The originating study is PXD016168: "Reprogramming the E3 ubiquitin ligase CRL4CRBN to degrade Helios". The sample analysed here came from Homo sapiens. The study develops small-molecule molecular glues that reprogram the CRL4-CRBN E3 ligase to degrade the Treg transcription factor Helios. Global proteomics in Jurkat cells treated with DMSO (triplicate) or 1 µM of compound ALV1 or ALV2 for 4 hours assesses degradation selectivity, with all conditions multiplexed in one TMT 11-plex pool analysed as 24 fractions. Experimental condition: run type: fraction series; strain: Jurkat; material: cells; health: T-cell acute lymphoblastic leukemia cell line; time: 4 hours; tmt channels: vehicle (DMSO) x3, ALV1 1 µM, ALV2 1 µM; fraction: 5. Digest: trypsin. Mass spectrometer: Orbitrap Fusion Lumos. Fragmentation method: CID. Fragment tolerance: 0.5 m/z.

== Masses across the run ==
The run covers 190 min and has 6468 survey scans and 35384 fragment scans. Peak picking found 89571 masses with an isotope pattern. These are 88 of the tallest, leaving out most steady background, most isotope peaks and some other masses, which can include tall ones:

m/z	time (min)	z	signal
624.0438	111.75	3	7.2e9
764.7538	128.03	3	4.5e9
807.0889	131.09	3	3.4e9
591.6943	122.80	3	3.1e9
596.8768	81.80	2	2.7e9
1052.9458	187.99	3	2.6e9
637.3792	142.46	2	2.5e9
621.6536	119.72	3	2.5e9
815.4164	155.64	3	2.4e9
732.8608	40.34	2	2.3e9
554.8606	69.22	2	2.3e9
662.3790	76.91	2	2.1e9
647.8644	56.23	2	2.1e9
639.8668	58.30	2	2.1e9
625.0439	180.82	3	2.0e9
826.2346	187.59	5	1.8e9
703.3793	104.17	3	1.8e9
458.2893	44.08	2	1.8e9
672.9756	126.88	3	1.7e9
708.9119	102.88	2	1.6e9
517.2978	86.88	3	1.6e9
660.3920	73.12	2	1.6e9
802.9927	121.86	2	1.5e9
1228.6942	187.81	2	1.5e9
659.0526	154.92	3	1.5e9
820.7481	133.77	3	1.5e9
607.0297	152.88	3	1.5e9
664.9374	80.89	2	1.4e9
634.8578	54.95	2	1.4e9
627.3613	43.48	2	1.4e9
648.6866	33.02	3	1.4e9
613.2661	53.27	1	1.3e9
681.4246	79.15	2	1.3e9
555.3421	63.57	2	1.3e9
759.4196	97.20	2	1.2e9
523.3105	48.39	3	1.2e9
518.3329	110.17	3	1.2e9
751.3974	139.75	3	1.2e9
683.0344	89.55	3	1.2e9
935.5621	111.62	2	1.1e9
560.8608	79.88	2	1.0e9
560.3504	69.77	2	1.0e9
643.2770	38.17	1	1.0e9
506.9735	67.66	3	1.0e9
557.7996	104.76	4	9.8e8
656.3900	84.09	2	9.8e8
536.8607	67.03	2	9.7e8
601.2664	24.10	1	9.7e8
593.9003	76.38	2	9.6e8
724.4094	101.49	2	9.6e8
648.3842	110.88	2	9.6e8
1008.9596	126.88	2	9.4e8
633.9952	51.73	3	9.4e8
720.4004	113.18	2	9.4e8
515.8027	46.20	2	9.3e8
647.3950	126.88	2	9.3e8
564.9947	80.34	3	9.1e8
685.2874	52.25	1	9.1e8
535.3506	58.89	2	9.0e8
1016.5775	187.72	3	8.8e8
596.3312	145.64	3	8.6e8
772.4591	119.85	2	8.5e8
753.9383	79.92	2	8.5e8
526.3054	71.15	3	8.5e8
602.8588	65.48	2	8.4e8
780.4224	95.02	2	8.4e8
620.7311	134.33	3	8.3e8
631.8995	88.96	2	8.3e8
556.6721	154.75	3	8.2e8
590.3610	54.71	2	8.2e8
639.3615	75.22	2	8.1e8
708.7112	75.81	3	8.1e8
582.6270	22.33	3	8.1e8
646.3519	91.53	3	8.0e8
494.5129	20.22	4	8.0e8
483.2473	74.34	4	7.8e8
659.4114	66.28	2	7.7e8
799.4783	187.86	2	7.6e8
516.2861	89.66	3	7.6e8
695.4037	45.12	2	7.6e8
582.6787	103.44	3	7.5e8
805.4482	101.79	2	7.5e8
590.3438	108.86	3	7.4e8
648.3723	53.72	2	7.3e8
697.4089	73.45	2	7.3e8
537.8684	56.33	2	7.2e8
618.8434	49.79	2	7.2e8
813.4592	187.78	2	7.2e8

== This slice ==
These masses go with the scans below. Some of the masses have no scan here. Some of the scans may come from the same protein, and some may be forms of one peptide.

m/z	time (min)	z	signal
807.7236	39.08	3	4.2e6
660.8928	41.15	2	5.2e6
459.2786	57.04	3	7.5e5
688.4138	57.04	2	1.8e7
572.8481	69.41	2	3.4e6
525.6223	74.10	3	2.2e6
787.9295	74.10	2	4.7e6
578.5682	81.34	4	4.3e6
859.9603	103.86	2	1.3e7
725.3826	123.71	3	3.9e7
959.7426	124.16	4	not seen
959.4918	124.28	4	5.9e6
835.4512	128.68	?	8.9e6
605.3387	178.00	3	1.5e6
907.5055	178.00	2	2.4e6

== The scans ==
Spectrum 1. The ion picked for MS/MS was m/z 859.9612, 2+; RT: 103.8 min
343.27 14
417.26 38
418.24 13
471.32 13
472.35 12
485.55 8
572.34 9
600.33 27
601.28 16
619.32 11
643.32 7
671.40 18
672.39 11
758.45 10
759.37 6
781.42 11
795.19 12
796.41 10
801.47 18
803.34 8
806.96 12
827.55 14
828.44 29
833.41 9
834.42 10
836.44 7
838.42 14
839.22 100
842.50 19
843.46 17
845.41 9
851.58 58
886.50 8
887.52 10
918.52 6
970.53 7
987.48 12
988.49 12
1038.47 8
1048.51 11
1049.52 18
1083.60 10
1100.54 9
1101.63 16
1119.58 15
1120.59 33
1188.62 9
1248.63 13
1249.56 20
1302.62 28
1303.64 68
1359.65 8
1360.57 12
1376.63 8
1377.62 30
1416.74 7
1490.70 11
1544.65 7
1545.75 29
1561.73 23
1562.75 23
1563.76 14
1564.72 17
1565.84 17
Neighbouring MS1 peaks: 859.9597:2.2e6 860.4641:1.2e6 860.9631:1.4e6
Fragment matches: 417.26 -> y_3 +LER; 619.32 -> y_5 +SD; 833.41 -> y_7 +TI; 1048.51 -> y_9 +SQ; 1119.58 -> y_10 +A; 1248.63 -> y_11 +E; 1376.63 -> y_12 +Q; 343.27 -> b_1 +[TMT6plex]-L; 471.32 -> b_2 +Q; 600.33 -> b_3 +E; 671.40 -> b_4 +A; 758.45 -> b_5 +S; 886.50 -> b_6 +Q; 987.48 -> b_7 +T; 1100.54 -> b_8 +I; 1302.62 -> b_10 +SD; 1544.65 -> b_12 +LE; 1359.65 -> y_12-NH3; 970.53 -> b_7-NH3; 1083.60 -> b_8-NH3; 572.34 -> a_3; 643.32 -> a_4; 418.24 -> y_3 13C; 759.37 -> b_5 13C
Top candidate: [TMT6plex]-LQEASQTISDLER (confidence 0.99)
Source protein: Protein-lysine N-methyltransferase SMYD4 (SMYD4, Q8IYR2)

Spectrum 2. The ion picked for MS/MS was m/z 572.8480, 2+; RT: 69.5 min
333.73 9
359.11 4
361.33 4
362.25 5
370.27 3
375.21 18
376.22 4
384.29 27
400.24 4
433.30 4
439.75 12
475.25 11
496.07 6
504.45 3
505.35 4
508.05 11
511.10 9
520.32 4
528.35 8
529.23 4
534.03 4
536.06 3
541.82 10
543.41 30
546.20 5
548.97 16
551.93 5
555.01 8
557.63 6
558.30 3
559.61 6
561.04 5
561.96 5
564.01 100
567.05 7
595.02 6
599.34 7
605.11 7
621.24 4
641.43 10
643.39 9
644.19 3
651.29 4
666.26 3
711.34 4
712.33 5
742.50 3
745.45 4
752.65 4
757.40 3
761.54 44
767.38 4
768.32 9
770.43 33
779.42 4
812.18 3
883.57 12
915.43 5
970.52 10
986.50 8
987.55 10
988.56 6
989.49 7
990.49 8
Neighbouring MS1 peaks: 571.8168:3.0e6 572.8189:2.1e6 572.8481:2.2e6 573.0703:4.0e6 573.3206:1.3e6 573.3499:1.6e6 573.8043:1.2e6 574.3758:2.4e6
Fragment matches: 375.21 -> y_3 +LSR; 745.45 -> y_6 +QLE; 400.24 -> b_2 +[TMT6plex]-GL; 528.35 -> b_3 +Q; 641.43 -> b_4 +L; 770.43 -> b_5 +E; 883.57 -> b_6 +L; 970.52 -> b_7 +S; 599.34 -> y_5-H2O; 742.50 -> a_5; 564.01 -> prec-H2O²⁺; 376.22 -> y_3 13C
Top candidate: [TMT6plex]-GLQLELSR (confidence 0.99)
Source protein: Coiled-coil alpha-helical rod protein 1 (CCHCR1, Q8TD31)

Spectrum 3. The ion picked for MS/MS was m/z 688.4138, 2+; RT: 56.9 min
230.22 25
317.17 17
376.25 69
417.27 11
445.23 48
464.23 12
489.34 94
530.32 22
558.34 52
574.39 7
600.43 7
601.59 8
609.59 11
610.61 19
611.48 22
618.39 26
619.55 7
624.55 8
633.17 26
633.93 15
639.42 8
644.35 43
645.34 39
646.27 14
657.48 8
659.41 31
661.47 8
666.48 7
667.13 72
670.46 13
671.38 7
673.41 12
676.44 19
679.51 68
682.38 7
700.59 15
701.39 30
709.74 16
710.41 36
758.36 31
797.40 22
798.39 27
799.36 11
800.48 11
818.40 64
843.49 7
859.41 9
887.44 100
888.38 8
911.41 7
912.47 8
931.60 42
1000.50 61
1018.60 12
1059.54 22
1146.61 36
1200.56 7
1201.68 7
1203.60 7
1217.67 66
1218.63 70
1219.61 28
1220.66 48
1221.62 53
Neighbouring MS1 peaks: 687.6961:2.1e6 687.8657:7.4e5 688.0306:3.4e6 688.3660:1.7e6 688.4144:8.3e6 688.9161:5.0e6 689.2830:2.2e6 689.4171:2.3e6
Fragment matches: 376.25 -> y_1 +K[TMT6plex]; 489.34 -> y_2 +I; 618.39 -> y_3 +E; 818.40 -> y_5 +EA; 931.60 -> y_6 +L; 1059.54 -> y_7 +Q; 317.17 -> b_1 +[TMT6plex]-S; 445.23 -> b_2 +Q; 558.34 -> b_3 +L; 758.36 -> b_5 +EA; 887.44 -> b_6 +E; 1000.50 -> b_7 +I; 600.43 -> y_3-H2O; 800.48 -> y_5-H2O; 417.27 -> a_2; 530.32 -> a_3; 859.41 -> a_6; 679.51 -> prec-H2O²⁺; 619.55 -> y_3 13C; 888.38 -> b_6 13C
Top candidate: [TMT6plex]-SQLEAEIK[TMT6plex] (confidence 0.98)
Source protein: Kinesin-like protein KIF14 (KIF14, Q15058)

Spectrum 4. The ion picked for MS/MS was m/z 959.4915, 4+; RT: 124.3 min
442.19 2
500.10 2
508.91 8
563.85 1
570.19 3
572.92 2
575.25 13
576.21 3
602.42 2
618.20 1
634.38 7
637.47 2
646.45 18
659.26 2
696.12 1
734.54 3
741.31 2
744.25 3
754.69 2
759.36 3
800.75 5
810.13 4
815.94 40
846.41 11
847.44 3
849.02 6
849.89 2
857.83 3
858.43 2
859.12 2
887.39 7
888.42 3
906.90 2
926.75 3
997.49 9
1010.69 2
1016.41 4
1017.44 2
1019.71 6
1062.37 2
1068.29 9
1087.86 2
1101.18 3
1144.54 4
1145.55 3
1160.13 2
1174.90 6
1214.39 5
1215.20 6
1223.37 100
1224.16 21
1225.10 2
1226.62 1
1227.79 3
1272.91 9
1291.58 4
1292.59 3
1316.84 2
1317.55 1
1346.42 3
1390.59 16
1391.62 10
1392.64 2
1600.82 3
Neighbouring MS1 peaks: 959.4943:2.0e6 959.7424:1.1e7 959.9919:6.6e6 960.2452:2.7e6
Fragment matches: 634.38 -> y_3 +EEK[TMT6plex]; 846.41 -> y_5 +PD; 602.42 -> y_6²⁺ +K[TMT6plex]; 1600.82 -> y_10; 1019.71 -> y_14²⁺; 1101.18 -> y_15²⁺ +Y; 1223.37 -> y_17²⁺ +PF; 815.94 -> y_17³⁺; 1272.91 -> y_18²⁺ +V; 1346.42 -> y_19²⁺ +F; 575.25 -> b_3 +[TMT6plex]-ESE; 759.36 -> b_5 +PS; 887.39 -> b_6 +Q; 1016.41 -> b_7 +E; 508.91 -> b_7²⁺; 1144.54 -> b_8 +Q; 1291.58 -> b_9 +F; 646.45 -> b_9²⁺; 1390.59 -> b_10 +V; 997.49 -> b_22³⁺; 1068.29 -> b_24³⁺ +PD; 576.21 -> b_3 13C; 847.44 -> y_5 13C; 888.42 -> b_6 13C; 1017.44 -> b_7 13C; 1145.55 -> b_8 13C; 1292.59 -> b_9 13C; 1391.62 -> b_10 13C
Top candidate: [TMT6plex]-ESEPSQEQFVPFYEGHNNGLLK[TMT6plex]PDEEK[TMT6plex] (confidence 0.99)
Source protein: NEDD4-binding protein 2-like 2 (N4BP2L2, Q92802)

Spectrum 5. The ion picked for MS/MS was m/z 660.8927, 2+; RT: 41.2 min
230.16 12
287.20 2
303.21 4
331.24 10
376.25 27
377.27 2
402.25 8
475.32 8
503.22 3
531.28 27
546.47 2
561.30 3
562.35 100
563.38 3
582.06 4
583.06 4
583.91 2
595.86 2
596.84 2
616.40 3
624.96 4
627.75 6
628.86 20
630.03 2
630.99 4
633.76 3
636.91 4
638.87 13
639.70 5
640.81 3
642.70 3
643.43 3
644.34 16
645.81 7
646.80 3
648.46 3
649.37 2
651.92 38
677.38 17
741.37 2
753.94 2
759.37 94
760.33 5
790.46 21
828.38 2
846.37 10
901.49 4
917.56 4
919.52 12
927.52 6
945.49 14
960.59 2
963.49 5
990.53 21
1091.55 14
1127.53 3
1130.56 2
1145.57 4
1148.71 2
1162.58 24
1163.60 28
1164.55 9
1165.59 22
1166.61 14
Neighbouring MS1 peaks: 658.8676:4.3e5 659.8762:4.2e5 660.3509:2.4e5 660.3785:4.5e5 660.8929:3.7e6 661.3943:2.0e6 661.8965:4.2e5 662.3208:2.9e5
Fragment matches: 376.25 -> y_1 +K[TMT6plex]; 475.32 -> y_2 +V; 562.35 -> y_3 +S; 677.38 -> y_4 +D; 790.46 -> y_5 +I; 919.52 -> y_6 +E; 990.53 -> y_7 +A; 331.24 -> b_1 +[TMT6plex]-T; 402.25 -> b_2 +A; 531.28 -> b_3 +E; 644.34 -> b_4 +I; 759.37 -> b_5 +D; 846.37 -> b_6 +S; 945.49 -> b_7 +V; 901.49 -> y_6-H2O; 741.37 -> b_5-H2O; 828.38 -> b_6-H2O; 927.52 -> b_7-H2O; 303.21 -> a_1; 503.22 -> a_3; 616.40 -> a_4; 917.56 -> a_7; 651.92 -> prec-H2O²⁺; 377.27 -> y_1 13C; 563.38 -> y_3 13C; 760.33 -> b_5 13C
Top candidate: [TMT6plex]-TAEIDSVK[TMT6plex] (confidence 0.99)
Source protein: Kinesin-like protein KIF14 (KIF14, Q15058)

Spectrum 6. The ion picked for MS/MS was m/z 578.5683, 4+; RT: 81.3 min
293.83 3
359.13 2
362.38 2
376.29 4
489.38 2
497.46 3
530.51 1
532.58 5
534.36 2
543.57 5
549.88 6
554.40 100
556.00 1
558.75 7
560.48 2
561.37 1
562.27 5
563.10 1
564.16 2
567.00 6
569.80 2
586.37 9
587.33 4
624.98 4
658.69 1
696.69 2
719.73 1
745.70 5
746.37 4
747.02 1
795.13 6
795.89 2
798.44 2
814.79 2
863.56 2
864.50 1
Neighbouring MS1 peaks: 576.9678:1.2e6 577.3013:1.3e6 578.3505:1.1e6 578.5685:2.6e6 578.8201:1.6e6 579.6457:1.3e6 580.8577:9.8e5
Fragment matches: 376.29 -> y_1 +K[TMT6plex]; 586.37 -> y_3 +PI; 293.83 -> y_3²⁺; 532.58 -> y_7²⁺; 624.98 -> b_8²⁺; 696.69 -> b_10-H3PO4²⁺; 554.40 -> prec-H3PO4⁴⁺; 587.33 -> y_3 13C
Top candidate: [TMT6plex]-RIS[Phospho]GC[Carbamidomethyl]LHDIQVHPIK[TMT6plex] (confidence 0.80)
Source protein: Kinesin-like protein KIF14 (KIF14, Q15058), if the peptide is right

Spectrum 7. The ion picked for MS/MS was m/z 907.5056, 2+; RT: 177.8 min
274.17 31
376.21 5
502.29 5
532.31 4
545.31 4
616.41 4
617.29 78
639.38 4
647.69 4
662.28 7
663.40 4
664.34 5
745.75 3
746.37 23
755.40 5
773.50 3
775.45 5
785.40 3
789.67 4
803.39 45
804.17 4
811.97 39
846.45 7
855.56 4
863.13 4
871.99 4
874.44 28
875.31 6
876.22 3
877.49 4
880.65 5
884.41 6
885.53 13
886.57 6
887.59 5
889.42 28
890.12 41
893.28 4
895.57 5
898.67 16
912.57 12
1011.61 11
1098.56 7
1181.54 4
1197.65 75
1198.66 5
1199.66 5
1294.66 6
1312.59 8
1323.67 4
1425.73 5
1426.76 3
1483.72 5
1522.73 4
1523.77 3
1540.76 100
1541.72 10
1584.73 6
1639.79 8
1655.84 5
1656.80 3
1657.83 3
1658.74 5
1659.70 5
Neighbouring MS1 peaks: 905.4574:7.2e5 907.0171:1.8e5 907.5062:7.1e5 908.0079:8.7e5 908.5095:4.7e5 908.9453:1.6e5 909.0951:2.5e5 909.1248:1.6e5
Fragment matches: 274.17 -> y_2 +VR; 912.57 -> y_8; 1011.61 -> y_9 +V; 1197.65 -> y_10 +W; 1483.72 -> y_13 +GND; 617.29 -> b_4; 803.39 -> b_5 +W; 1098.56 -> b_8 +VPV; 1199.66 -> b_9 +T; 1425.73 -> b_11 +II; 1540.76 -> b_12 +D; 1639.79 -> b_13 +V; 895.57 -> y_8-NH3; 785.40 -> b_5-H2O; 884.41 -> b_6-H2O; 885.53 -> b_6-NH3; 1181.54 -> b_9-H2O; 1522.73 -> b_12-H2O; 775.45 -> a_5; 874.44 -> a_6; 1312.59 -> y_11 or b_10; 898.67 -> prec-H2O²⁺; 886.57 -> b_6-NH3 13C; 1198.66 -> y_10 13C; 1541.72 -> b_12 13C
Top candidate: [TMT6plex]-TGNDWVPVTIIDVR (confidence 0.99)
Source protein: NEDD4-binding protein 2-like 2 (N4BP2L2, Q92802)

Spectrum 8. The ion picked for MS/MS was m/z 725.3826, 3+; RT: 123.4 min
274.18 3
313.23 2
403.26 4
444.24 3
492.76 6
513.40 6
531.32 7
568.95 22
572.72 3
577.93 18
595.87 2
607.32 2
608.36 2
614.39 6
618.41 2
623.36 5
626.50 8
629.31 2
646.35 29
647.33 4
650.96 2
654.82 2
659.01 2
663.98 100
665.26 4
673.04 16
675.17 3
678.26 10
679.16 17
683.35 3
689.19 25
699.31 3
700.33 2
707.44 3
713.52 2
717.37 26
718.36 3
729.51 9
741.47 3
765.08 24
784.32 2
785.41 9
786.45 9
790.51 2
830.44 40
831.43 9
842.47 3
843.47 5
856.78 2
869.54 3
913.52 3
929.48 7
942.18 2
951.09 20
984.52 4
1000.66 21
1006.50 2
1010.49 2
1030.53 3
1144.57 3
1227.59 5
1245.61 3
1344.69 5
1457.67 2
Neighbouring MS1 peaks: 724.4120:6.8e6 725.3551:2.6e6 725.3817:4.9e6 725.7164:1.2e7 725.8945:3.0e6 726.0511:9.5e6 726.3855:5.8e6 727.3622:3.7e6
Fragment matches: 274.18 -> y_2 +VR; 403.26 -> y_3 +E; 531.32 -> y_4 +Q; 646.35 -> y_5 +D; 717.37 -> y_6 +A; 830.44 -> y_7 +L; 929.48 -> y_8 +V; 1030.53 -> y_9 +T; 513.40 -> b_3 +[TMT6plex]-ALV; 626.50 -> b_4 +L; 741.47 -> b_5 +D; 869.54 -> b_6 +Q; 984.52 -> b_7 +D; 1144.57 -> b_8 +C[Carbamidomethyl]; 572.72 -> b_8²⁺; 1245.61 -> b_9 +T; 623.36 -> b_9²⁺; 1344.69 -> b_10 +V; 673.04 -> b_10²⁺; 729.51 -> b_11²⁺ +L; 765.08 -> b_12²⁺ +A; 951.09 -> b_15²⁺ +DQE; 1000.66 -> b_16²⁺ +V; 699.31 -> y_6-H2O; 608.36 -> b_4-H2O; 614.39 -> b_9-H2O²⁺; 663.98 -> b_10-H2O²⁺; 647.33 -> y_5 13C; 718.36 -> y_6 13C
Top candidate: [TMT6plex]-ALVLDQDC[Carbamidomethyl]TVLADQEVR (confidence 0.99)
Source protein: Regulator of G-protein signaling 14 (RGS14, O43566)

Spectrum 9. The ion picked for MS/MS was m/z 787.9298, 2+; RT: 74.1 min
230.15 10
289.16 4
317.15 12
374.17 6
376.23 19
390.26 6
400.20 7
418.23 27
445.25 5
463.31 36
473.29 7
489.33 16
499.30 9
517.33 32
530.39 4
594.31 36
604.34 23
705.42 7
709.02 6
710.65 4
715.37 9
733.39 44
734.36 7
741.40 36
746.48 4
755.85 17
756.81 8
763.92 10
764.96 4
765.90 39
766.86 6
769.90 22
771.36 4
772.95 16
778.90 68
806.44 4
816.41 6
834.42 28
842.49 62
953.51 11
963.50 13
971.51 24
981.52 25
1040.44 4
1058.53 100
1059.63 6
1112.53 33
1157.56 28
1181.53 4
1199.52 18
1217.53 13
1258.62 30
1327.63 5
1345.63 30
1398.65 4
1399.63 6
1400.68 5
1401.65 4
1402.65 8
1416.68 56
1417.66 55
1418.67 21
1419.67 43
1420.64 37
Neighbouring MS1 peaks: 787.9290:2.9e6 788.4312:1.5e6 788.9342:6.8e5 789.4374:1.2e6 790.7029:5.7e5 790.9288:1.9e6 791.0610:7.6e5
Fragment matches: 376.23 -> y_1 +K[TMT6plex]; 463.31 -> y_2 +S; 594.31 -> y_3 +M; 741.40 -> y_4 +F; 842.49 -> y_5 +T; 971.51 -> y_6 +E; 1058.53 -> y_7 +S; 1157.56 -> y_8 +V; 1258.62 -> y_9 +T; 317.15 -> b_1 +[TMT6plex]-S; 418.23 -> b_2 +T; 517.33 -> b_3 +V; 604.34 -> b_4 +S; 733.39 -> b_5 +E; 834.42 -> b_6 +T; 981.52 -> b_7 +F; 1112.53 -> b_8 +M; 1199.52 -> b_9 +S; 445.25 -> y_2-H2O; 1040.44 -> y_7-H2O; 400.20 -> b_2-H2O; 499.30 -> b_3-H2O; 715.37 -> b_5-H2O; 816.41 -> b_6-H2O; 963.50 -> b_7-H2O; 1181.53 -> b_9-H2O; 289.16 -> a_1; 390.26 -> a_2; 489.33 -> a_3; 705.42 -> a_5; 806.44 -> a_6; 953.51 -> y_6-H2O or a_7; 778.90 -> prec-H2O²⁺; 734.36 -> b_5 13C; 1059.63 -> y_7 13C
Top candidate: [TMT6plex]-STVSETFMSK[TMT6plex] (confidence 0.99)
Source protein: SLIT-ROBO Rho GTPase-activating protein 2 (SRGAP2, O75044) (or a close relative)

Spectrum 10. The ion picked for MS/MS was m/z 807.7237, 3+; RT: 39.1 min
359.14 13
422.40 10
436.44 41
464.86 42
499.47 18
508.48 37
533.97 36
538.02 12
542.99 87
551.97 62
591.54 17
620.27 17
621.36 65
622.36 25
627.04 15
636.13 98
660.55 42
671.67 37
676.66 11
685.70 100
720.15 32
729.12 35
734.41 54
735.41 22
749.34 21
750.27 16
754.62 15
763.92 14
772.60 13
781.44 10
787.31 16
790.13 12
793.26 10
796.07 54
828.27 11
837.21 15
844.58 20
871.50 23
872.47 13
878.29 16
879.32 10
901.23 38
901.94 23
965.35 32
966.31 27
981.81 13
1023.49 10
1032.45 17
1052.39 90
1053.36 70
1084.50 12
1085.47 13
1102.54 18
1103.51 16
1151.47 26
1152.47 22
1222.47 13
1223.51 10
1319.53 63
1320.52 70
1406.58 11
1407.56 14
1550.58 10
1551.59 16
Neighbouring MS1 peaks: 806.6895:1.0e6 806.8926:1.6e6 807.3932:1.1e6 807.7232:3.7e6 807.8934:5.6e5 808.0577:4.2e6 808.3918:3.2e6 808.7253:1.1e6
Fragment matches: 359.14 -> y_3 +PSR; 620.27 -> y_5 +C[Carbamidomethyl]T; 749.34 -> y_6 +E; 878.29 -> y_7 +E; 965.35 -> y_8 +S; 1052.39 -> y_9 +S; 1151.47 -> y_10 +V; 1222.47 -> y_11 +A; 1319.53 -> y_12 +P; 660.55 -> y_12²⁺; 1406.58 -> y_13 +S; 1550.58 -> y_15 +GS; 844.58 -> y_16²⁺ +H; 621.36 -> b_3 +[TMT6plex]-VYE; 734.41 -> b_4 +L; 871.50 -> b_5 +H; 436.44 -> b_5²⁺; 464.86 -> b_6²⁺ +G; 508.48 -> b_7²⁺ +S; 1102.54 -> b_8 +S; 551.97 -> b_8²⁺; 636.13 -> b_10²⁺ +PA; 685.70 -> b_11²⁺ +V; 729.12 -> b_12²⁺ +S; 772.60 -> b_13²⁺ +S; 837.21 -> b_14²⁺ +E; 901.94 -> b_15²⁺ +E; 981.81 -> b_16²⁺ +C[Carbamidomethyl]; 1032.45 -> b_17²⁺ +T; 1084.50 -> b_8-H2O; 627.04 -> b_10-H2O²⁺; 622.36 -> b_3 13C; 735.41 -> b_4 13C; 872.47 -> b_5 13C; 879.32 -> y_7 13C; 1053.36 -> y_9 13C; 1103.51 -> b_8 13C; 1152.47 -> y_10 13C; 1223.51 -> y_11 13C
Top candidate: [TMT6plex]-VYELHGSSPAVSSEEC[Carbamidomethyl]TPSR (confidence 0.99)
Source protein: Kinesin-like protein KIF14 (KIF14, Q15058)

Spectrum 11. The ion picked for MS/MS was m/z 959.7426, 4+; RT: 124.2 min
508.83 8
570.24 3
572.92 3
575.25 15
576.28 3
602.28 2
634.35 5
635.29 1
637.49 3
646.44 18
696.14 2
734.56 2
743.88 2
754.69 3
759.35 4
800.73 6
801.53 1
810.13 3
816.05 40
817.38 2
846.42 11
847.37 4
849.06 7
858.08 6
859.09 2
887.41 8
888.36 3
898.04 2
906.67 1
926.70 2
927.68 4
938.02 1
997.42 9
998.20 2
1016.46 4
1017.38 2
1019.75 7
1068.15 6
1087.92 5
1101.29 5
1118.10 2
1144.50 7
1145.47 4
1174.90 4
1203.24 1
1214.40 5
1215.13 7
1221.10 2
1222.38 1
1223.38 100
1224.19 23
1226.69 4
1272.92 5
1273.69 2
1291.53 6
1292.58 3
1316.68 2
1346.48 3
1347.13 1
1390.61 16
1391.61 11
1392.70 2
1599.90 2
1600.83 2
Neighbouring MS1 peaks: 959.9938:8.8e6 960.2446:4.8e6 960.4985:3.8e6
Fragment matches: 634.35 -> y_3 +EEK[TMT6plex]; 846.42 -> y_5 +PD; 1600.83 -> y_10; 858.08 -> y_11²⁺ +N; 926.70 -> y_12²⁺ +H; 1019.75 -> y_14²⁺ +EG; 1101.29 -> y_15²⁺ +Y; 1223.38 -> y_17²⁺ +PF; 816.05 -> y_17³⁺; 1272.92 -> y_18²⁺ +V; 1346.48 -> y_19²⁺ +F; 575.25 -> b_3 +[TMT6plex]-ESE; 759.35 -> b_5 +PS; 887.41 -> b_6 +Q; 1016.46 -> b_7 +E; 1144.50 -> b_8 +Q; 1291.53 -> b_9 +F; 646.44 -> b_9²⁺; 1390.61 -> b_10 +V; 997.42 -> b_22³⁺; 576.28 -> b_3 13C; 635.29 -> y_3 13C; 847.37 -> y_5 13C; 888.36 -> b_6 13C; 1017.38 -> b_7 13C; 1145.47 -> b_8 13C; 1292.58 -> b_9 13C; 1391.61 -> b_10 13C
Top candidate: [TMT6plex]-ESEPSQEQFVPFYEGHNNGLLK[TMT6plex]PDEEK[TMT6plex] at M+1 (confidence 0.98)
Source protein: NEDD4-binding protein 2-like 2 (N4BP2L2, Q92802)

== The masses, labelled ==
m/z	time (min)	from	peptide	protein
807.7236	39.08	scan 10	[TMT6plex]-VYELHGSSPAVSSEEC[Carbamidomethyl]TPSR	KIF14
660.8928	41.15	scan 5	[TMT6plex]-TAEIDSVK[TMT6plex]	KIF14
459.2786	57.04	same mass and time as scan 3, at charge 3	[TMT6plex]-SQLEAEIK[TMT6plex]	KIF14
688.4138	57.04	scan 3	[TMT6plex]-SQLEAEIK[TMT6plex]	KIF14
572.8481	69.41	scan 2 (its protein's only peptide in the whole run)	[TMT6plex]-GLQLELSR	CCHCR1 (rests on one peptide)
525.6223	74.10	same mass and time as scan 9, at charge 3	[TMT6plex]-STVSETFMSK[TMT6plex]	SRGAP2 (or a close relative)
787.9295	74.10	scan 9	[TMT6plex]-STVSETFMSK[TMT6plex]	SRGAP2 (or a close relative)
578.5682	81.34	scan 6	[TMT6plex]-RIS[Phospho]GC[Carbamidomethyl]LHDIQVHPIK[TMT6plex] (uncertain)	KIF14, if the peptide is right
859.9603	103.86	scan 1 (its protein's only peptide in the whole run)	[TMT6plex]-LQEASQTISDLER	SMYD4 (rests on one peptide)
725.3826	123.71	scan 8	[TMT6plex]-ALVLDQDC[Carbamidomethyl]TVLADQEVR	RGS14
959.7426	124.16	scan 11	[TMT6plex]-ESEPSQEQFVPFYEGHNNGLLK[TMT6plex]PDEEK[TMT6plex] at M+1	N4BP2L2
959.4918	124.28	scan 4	[TMT6plex]-ESEPSQEQFVPFYEGHNNGLLK[TMT6plex]PDEEK[TMT6plex]	N4BP2L2
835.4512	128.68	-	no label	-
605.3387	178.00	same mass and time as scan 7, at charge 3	[TMT6plex]-TGNDWVPVTIIDVR	N4BP2L2
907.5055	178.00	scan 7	[TMT6plex]-TGNDWVPVTIIDVR	N4BP2L2

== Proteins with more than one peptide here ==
- Scans 3, 5 and 10: 3 peptides of Kinesin-like protein KIF14 (KIF14, Q15058). These scans cover residues 135-142, 937-944 and 1625-1644 of its 1648 residues. Scan 6 may belong here too.
- Scans 4, 7 and 11: 2 peptides of NEDD4-binding protein 2-like 2 (N4BP2L2, Q92802). These scans cover residues 50-63 and 195-221 of its 583 residues.